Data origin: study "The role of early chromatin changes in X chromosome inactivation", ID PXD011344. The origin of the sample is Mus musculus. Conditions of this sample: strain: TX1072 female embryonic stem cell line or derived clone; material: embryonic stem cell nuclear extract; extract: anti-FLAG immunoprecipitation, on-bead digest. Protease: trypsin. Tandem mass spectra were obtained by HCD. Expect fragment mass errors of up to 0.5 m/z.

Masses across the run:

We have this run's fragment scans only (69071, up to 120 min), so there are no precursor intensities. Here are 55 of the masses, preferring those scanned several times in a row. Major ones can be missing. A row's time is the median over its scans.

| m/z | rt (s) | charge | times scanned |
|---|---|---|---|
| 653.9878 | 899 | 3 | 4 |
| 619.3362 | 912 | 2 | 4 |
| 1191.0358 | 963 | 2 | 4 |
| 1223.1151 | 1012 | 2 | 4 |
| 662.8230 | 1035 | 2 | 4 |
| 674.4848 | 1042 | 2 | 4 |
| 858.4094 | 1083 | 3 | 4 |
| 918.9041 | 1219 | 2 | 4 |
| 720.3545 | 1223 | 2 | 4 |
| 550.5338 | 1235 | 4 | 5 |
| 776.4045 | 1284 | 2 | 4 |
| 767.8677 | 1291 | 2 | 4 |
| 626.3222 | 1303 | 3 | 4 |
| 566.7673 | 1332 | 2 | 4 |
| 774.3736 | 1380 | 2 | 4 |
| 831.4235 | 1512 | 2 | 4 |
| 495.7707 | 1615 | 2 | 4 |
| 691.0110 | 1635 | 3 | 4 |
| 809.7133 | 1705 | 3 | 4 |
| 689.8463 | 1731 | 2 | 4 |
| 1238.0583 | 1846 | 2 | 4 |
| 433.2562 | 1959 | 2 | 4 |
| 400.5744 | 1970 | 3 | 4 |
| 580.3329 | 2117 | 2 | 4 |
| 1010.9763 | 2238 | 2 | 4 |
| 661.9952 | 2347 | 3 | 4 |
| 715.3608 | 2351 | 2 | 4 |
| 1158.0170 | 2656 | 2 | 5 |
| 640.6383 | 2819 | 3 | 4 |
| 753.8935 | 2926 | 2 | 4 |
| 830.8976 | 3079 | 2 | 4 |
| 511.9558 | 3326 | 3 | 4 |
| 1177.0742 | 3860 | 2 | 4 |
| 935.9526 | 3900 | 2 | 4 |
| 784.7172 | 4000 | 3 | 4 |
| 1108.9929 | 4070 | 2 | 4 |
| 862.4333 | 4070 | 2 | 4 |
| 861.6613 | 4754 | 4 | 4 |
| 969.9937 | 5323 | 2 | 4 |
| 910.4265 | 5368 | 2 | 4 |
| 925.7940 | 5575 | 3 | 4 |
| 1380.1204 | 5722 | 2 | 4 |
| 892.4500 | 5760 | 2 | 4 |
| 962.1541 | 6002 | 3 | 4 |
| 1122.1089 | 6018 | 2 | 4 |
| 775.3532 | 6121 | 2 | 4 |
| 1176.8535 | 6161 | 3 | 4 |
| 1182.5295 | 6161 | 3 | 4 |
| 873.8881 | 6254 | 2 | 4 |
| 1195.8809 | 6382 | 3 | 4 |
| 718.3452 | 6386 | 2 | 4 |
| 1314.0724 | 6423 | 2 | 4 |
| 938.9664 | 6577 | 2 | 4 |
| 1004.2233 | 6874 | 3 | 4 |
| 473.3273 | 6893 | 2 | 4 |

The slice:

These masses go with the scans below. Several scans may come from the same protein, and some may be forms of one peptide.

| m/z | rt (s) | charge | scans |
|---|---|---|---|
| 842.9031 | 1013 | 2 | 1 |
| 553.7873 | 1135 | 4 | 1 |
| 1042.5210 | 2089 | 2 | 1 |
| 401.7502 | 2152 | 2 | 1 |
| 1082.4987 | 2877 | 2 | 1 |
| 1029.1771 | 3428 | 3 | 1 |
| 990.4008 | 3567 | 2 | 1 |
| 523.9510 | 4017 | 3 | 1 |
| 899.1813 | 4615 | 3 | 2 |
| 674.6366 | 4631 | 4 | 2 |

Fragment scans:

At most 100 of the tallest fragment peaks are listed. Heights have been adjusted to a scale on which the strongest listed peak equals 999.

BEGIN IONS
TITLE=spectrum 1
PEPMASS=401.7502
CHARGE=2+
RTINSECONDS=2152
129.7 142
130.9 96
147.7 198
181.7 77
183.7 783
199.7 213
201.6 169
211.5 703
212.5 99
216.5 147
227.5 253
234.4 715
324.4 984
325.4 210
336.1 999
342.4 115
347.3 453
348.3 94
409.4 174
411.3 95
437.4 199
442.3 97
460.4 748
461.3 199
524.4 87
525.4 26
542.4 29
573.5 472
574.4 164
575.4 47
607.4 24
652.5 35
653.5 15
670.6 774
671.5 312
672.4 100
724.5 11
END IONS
Candidate sequences: not identified

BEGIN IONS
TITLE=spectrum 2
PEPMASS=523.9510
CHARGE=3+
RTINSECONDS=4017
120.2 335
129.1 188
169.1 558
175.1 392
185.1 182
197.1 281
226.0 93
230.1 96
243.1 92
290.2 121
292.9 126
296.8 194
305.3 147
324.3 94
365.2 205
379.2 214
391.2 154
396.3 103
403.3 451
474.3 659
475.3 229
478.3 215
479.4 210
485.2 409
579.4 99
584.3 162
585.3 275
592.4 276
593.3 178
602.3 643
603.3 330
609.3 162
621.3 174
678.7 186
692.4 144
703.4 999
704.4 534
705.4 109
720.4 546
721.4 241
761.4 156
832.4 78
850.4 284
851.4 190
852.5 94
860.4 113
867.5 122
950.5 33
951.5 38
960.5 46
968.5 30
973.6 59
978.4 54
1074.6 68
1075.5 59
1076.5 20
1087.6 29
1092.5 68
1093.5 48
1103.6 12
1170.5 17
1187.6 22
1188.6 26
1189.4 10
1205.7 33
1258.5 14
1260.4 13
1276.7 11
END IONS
Candidate sequences:
  VPPAINQFTQALDR - 0.99
Ion assignments: 120.2 F immonium, 169.1 a2, 175.1 y1, 197.1 b2, 290.2 y2, 296.8 b6²⁺, 365.2 b4, 403.3 y3, 474.3 y4, 475.3 y4 13C, 478.3 b5, 485.2 b9²⁺, 584.3 b11²⁺ or y5-H2O, 585.3 y5-NH3, 592.4 b6, 602.3 y5, 703.4 y6, 704.4 y6 13C, 720.4 b7, 721.4 b7 13C, 832.4 y7-H2O, 850.4 y7, 851.4 y7 13C, 867.5 b8, 950.5 b9-H2O, 951.5 b9-NH3, 960.5 y8-H2O, 968.5 b9, 978.4 y8, 1074.6 y9-H2O, 1092.5 y9, 1093.5 y9 13C, 1187.6 y10-H2O, 1188.6 y10-NH3, 1189.4 y10-NH3 13C, 1205.7 y10, 1276.7 y11

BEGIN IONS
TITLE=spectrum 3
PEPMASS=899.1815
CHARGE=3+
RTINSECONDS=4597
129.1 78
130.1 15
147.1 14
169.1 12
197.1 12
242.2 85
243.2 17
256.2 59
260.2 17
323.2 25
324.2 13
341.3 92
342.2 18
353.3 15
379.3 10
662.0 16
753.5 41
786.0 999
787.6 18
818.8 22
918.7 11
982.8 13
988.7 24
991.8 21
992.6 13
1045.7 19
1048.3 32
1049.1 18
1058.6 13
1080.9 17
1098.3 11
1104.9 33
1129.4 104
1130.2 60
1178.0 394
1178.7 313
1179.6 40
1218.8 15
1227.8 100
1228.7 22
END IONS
Candidate sequences:
  LKVPPAINQFTQALDRQTATQLLK with an M+1 precursor - 0.30
  LKVPPAINQFTQ[Deamidated]ALDRQTATQLLK - 0.15
  LKVPPAIN[Deamidated]QFTQALDRQTATQLLK - 0.15
  LKVPPAINQ[Deamidated]FTQALDRQTATQLLK - 0.15
  anything else - 0.25
Ion assignments, assuming the first: 129.1 y1-H2O, 242.2 b2, 323.2 b3-H2O, 341.3 b3, 988.7 y17²⁺, 1129.4 y20²⁺, 1178.0 y21²⁺

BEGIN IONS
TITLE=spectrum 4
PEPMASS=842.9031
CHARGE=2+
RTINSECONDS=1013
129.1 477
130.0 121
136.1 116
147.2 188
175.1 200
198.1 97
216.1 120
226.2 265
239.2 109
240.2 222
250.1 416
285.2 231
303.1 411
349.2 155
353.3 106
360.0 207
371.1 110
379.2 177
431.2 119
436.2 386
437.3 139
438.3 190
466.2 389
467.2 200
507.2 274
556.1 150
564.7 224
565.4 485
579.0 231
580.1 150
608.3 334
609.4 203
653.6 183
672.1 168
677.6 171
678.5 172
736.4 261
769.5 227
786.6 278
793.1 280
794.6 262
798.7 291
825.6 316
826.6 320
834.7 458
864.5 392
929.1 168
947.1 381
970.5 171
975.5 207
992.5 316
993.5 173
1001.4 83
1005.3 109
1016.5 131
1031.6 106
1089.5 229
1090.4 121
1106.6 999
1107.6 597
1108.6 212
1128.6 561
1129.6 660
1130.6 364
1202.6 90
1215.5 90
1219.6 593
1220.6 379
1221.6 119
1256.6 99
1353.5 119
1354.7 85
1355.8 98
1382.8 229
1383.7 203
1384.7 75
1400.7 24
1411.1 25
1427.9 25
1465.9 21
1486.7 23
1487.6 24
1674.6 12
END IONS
Candidate sequences:
  SSQYLNQQQTASVCK - 0.99
Ion assignments: 129.1 y1-H2O, 136.1 Y immonium, 147.2 y1, 175.1 b2, 250.1 y2, 285.2 b3-H2O, 303.1 b3, 349.2 y3, 436.2 y4, 437.3 y4 13C, 438.3 a4, 466.2 b4, 507.2 y5, 608.3 y6, 736.4 y7, 864.5 y8, 992.5 y9, 993.5 y9 13C, 1089.5 y10-NH3, 1090.4 y10-NH3 13C, 1106.6 y10, 1107.6 y10 13C, 1202.6 y11-NH3, 1219.6 y11, 1220.6 y11 13C, 1382.8 y12, 1383.7 y12 13C

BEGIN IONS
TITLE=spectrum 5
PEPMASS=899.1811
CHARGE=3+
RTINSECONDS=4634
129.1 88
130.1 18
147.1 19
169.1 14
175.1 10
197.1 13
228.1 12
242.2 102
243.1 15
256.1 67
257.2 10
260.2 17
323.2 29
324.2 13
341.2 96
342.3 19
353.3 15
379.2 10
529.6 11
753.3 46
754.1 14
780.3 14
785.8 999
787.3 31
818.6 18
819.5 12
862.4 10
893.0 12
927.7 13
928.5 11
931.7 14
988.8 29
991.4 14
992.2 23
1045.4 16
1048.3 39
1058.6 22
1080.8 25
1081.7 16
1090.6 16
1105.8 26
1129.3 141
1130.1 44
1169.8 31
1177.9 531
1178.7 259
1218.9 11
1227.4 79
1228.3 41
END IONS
Candidate sequences:
  LKVPPAINQFTQALDRQTATQLLK with an M+1 precursor - 0.80
  anything else - 0.20
Ion assignments: 129.1 y1-H2O, 242.2 b2, 323.2 b3-H2O, 341.2 b3, 785.8 y21³⁺, 988.8 y17²⁺, 1058.6 y9, 1129.3 y20²⁺, 1177.9 y21²⁺, 1227.4 y22²⁺

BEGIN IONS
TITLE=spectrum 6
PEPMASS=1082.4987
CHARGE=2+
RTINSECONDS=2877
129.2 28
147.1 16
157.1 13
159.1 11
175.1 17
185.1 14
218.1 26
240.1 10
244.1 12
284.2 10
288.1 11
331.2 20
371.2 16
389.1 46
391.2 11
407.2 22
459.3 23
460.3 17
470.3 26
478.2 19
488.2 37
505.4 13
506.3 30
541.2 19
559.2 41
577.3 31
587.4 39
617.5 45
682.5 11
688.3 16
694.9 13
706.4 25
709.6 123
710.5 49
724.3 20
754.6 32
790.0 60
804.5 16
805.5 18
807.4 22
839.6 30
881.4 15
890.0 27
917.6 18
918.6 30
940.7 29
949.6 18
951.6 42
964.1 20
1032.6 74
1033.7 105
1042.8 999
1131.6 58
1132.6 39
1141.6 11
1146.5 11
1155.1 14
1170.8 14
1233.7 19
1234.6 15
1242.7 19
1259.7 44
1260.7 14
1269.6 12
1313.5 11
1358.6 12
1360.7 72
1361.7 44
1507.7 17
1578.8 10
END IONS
Candidate sequences:
  T[Phospho]CTTVAFTQVNSEDKGALAK - 0.65
  TCT[Phospho]TVAFTQVNSEDKGALAK - 0.20
  TCTT[Phospho]VAFTQVNSEDKGALAK - 0.05
The fragments leave the site open.
Ion assignments, assuming the first: 129.2 y1-H2O, 218.1 y2, 288.1 b3-H3PO4, 389.1 b4-H3PO4, 459.3 y5, 488.2 b5-H3PO4, 559.2 b6-H3PO4, 587.4 y6, 706.4 b7-H3PO4, 754.6 y14²⁺, 790.0 y15²⁺, 807.4 b8-H3PO4, 839.6 y16²⁺, 890.0 y17²⁺, 918.6 y9, 940.7 y18²⁺, 1032.6 y10, 1033.7 p-H3PO4²⁺, 1131.6 y11, 1259.7 y12, 1260.7 y12 13C, 1360.7 y13, 1361.7 y13 13C

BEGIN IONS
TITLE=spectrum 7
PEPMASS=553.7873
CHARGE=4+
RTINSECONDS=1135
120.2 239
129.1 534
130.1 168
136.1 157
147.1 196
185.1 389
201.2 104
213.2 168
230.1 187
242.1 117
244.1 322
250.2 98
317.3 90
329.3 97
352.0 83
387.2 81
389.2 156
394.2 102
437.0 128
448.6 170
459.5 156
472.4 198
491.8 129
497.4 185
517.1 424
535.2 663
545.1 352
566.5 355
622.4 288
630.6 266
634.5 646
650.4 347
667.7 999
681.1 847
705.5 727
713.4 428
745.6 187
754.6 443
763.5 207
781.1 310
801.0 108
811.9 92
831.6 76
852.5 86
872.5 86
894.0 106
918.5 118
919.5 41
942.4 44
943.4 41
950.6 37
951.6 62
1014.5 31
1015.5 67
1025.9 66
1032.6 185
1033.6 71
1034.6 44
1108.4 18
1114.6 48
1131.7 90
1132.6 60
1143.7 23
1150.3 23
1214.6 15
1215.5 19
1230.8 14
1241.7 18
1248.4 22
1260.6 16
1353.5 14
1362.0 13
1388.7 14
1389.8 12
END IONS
Candidate sequences:
  KTCTTVAFTQVNSEDKGALAK - 0.99
Ion assignments: 120.2 F immonium, 129.1 y1-H2O, 147.1 y1, 201.2 y2-NH3, 213.2 b2-NH3, 230.1 b2, 352.0 y7²⁺, 459.5 y5, 517.1 y10²⁺, 535.2 b5, 566.5 y11²⁺, 630.6 y12²⁺, 634.5 b6, 681.1 y13²⁺, 705.5 b7, 745.6 y14-H2O²⁺, 754.6 y14²⁺, 781.1 y15-H2O²⁺, 831.6 y8, 852.5 b8, 918.5 y9, 919.5 y9 13C, 1014.5 y10-H2O, 1015.5 y10-NH3, 1032.6 y10, 1114.6 y11-NH3, 1131.7 y11, 1132.6 y11 13C

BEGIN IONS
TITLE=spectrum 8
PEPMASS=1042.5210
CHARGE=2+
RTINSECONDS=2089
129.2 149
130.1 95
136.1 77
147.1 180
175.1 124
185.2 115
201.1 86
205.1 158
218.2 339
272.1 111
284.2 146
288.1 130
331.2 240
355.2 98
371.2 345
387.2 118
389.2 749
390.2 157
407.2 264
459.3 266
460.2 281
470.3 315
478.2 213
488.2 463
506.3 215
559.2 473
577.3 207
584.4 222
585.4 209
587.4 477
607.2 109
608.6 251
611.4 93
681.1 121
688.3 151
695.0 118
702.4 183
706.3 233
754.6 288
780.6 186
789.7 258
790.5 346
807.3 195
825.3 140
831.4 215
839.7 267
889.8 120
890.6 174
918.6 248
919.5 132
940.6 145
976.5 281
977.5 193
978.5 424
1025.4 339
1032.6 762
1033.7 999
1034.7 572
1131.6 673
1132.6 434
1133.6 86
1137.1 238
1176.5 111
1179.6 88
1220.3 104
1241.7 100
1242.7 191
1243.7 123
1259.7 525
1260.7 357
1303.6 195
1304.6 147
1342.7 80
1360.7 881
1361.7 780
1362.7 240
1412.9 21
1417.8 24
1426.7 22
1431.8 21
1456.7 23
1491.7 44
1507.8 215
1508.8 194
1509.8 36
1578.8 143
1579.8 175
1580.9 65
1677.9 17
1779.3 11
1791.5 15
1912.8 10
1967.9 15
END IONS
Against scan 7, this peptide measures about 128.09 Da lighter. The peaks in common include that scan's y1, y5, y8, y9, y10, y11, y13²⁺ and y14²⁺. Shifted by that mass: scan 7's b5 to 407.2 (b4 here), b6 to 506.3 (b5 here), b7 to 577.3 (b6 here).
Candidate sequences:
  TCTTVAFTQVNSEDKGALAK - 0.99
Ion assignments: 129.2 y1-H2O, 147.1 y1, 201.1 y2-NH3, 205.1 b2, 218.2 y2, 288.1 b3-H2O, 331.2 y3, 389.2 b4-H2O, 390.2 b4-H2O 13C, 407.2 b4, 459.3 y5, 478.2 a5, 488.2 b5-H2O, 506.3 b5, 559.2 b6-H2O, 577.3 b6, 587.4 y6, 681.1 y13²⁺, 702.4 y7, 706.3 b7-H2O, 754.6 y14²⁺, 807.3 b8-H2O, 825.3 b8, 831.4 y8, 839.7 y16²⁺, 918.6 y9, 919.5 y9 13C, 940.6 y18²⁺, 1032.6 y10, 1033.7 p-H2O²⁺, 1131.6 y11, 1132.6 y11 13C, 1241.7 y12-H2O, 1242.7 y12-NH3, 1243.7 y12-NH3 13C, 1259.7 y12, 1260.7 y12 13C, 1342.7 y13-H2O, 1360.7 y13, 1361.7 y13 13C, 1507.8 y14, 1508.8 y14 13C, 1578.8 y15, 1579.8 y15 13C, 1677.9 y16

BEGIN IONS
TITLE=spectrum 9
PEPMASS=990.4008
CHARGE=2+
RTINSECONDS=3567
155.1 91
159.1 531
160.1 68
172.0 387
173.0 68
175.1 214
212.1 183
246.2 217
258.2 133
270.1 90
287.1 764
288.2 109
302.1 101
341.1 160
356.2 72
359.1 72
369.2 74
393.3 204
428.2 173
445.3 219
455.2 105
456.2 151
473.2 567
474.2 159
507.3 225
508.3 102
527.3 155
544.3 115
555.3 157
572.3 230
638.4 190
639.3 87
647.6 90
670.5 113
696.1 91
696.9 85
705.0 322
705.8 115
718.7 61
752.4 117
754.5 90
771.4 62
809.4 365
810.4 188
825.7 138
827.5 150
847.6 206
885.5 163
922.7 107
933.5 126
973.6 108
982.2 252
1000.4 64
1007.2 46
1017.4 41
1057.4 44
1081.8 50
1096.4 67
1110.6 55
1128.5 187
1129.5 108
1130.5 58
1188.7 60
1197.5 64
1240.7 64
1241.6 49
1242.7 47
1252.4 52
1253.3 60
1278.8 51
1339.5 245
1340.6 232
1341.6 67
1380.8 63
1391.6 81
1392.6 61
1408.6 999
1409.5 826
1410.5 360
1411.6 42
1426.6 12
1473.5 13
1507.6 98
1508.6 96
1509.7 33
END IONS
Candidate sequences:
  NGDWVCP[Oxidation]NPS[Dehydrated]CGNMNFAR - 0.35
  NGDWVCPNPS[Dehydrated]CGNM[Oxidation]NFAR - 0.35
  NGDWVCPNP[Oxidation]S[Dehydrated]CGNMNFAR - 0.15
  anything else - 0.15
The fragments leave the site open.
Ion assignments, assuming the first: 155.1 b2-NH3, 159.1 W immonium, 172.0 b2, 175.1 y1, 246.2 y2, 270.1 b3-NH3, 287.1 b3, 393.3 y3, 445.3 a4, 455.2 b4-H2O, 456.2 b4-NH3, 473.2 b4, 474.2 b4 13C, 507.3 y4, 508.3 y4 13C, 544.3 a5, 555.3 b5-NH3, 572.3 b5, 638.4 y5, 639.3 y5 13C, 705.0 y13²⁺, 752.4 y6, 754.5 y14²⁺, 771.4 b7-NH3, 809.4 y7, 810.4 y7 13C, 847.6 y15²⁺, 933.5 y17²⁺, 1391.6 y13-NH3, 1392.6 y13-NH3 13C, 1408.6 y13, 1409.5 y13 13C, 1473.5 b14, 1507.6 y14, 1508.6 y14 13C

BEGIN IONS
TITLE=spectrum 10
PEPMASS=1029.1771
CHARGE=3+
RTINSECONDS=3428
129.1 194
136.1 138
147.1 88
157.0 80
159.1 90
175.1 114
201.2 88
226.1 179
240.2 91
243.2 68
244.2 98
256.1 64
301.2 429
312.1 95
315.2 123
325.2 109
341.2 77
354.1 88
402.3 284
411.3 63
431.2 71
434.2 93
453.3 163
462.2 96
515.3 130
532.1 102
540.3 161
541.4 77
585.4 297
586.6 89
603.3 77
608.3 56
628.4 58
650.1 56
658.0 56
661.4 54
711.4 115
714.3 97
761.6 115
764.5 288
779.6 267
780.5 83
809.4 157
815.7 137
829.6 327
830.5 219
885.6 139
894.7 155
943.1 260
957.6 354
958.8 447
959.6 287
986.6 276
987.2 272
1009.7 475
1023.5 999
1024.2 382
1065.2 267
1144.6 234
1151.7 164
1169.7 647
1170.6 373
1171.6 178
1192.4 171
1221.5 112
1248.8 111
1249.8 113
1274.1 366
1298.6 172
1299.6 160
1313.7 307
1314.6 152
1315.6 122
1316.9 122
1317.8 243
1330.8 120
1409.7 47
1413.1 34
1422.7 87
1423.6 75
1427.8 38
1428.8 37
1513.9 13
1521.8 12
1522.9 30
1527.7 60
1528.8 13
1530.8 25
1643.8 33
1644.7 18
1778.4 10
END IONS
Candidate sequences:
  KPQVSPGDVENYKDTEEPDQPFPSLLR - 0.99
Ion assignments: 136.1 Y immonium, 157.0 y1-H2O, 175.1 y1, 201.2 y3²⁺, 226.1 b2, 354.1 b3, 453.3 b4, 540.3 b5, 541.4 b5 13C, 585.4 y5, 586.6 y5 13C, 650.1 y11²⁺, 658.0 b12²⁺, 779.6 b14²⁺, 809.4 b8, 829.6 y7, 830.5 y7 13C, 885.6 b16-H2O²⁺, 894.7 b16²⁺, 957.6 y8, 958.8 b17²⁺, 986.6 y26³⁺, 1023.5 p-H2O³⁺, 1065.2 b19²⁺, 1151.7 b11 or y10-H2O, 1169.7 y10, 1170.6 y10 13C, 1298.6 y11, 1409.7 y12-H2O, 1427.8 y12, 1428.8 y12 13C, 1528.8 y13, 1643.8 y14, 1644.7 y14 13C

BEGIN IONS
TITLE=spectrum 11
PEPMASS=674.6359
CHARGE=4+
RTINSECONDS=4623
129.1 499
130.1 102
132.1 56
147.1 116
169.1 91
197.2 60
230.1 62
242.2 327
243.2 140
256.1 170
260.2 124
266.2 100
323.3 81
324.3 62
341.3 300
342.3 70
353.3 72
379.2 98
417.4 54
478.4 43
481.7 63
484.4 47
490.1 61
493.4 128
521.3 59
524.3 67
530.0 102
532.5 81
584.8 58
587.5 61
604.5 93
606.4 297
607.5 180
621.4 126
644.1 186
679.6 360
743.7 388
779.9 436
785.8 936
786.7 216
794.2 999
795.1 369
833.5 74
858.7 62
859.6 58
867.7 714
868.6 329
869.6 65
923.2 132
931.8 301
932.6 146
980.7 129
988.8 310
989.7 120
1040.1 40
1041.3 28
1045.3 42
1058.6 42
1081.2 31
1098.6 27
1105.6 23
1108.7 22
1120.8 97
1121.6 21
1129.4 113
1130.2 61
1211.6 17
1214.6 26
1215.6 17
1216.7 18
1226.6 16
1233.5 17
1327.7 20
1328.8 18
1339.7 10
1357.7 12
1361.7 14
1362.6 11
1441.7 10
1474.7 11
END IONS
Candidate sequences:
  LKVPPAINQFTQ[Deamidated]ALDRQTATQLLK - 0.45
  LKVPPAINQ[Deamidated]FTQALDRQTATQLLK - 0.30
  LKVPPAINQFTQALDRQTATQLLK with an M+1 precursor - 0.20
Ion assignments, assuming the first: 129.1 y1-H2O, 147.1 y1, 242.2 b2, 260.2 y2, 323.3 b3-H2O, 341.3 b3, 417.4 b8²⁺, 484.4 y4-NH3, 530.0 y9²⁺ or y14³⁺, 587.5 y10²⁺, 606.4 b6, 644.1 y11²⁺, 679.6 y12²⁺, 743.7 y13²⁺, 785.8 y21³⁺ or y14-H2O²⁺, 794.2 y14²⁺, 833.5 b8, 867.7 y15²⁺, 923.2 y16-H2O²⁺, 931.8 y16²⁺, 988.8 y17²⁺, 1058.6 y9, 1081.2 y19²⁺, 1108.7 b10, 1120.8 y20-H2O²⁺, 1129.4 y20²⁺, 1357.7 y12

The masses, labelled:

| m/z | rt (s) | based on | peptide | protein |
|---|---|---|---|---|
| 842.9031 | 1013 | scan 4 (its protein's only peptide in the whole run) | SSQYLNQQQTASVCK | Parg (rests on one peptide) |
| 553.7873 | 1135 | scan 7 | KTCTTVAFTQVNSEDKGALAK | Rpl7a |
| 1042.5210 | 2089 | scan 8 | TCTTVAFTQVNSEDKGALAK | Rpl7a |
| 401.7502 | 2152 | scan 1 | unknown | - |
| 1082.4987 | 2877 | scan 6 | T[Phospho]CTTVAFTQVNSEDKGALAK (site uncertain) | Rpl7a |
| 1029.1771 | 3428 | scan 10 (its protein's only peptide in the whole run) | KPQVSPGDVENYKDTEEPDQPFPSLLR | Tcstv2c (rests on one peptide) |
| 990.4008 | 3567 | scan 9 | NGDWVCP[Oxidation]NPS[Dehydrated]CGNMNFAR (site uncertain) | Taf15 |
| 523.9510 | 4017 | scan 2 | VPPAINQFTQALDR | Rpl7a |
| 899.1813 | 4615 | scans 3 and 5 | LKVPPAINQFTQALDRQTATQLLK with an M+1 precursor (uncertain) | Rpl7a, if the peptide is right |
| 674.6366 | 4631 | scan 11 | LKVPPAINQFTQ[Deamidated]ALDRQTATQLLK (modification uncertain) | Rpl7a |

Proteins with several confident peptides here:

- Scans 2, 6, 7, 8 and 11: 4 peptides of Large ribosomal subunit protein eL8 (Rpl7a, P12970). These scans cover residues 74-97 and 197-217 of its 266 residues. Scans 3 and 5 may belong here too.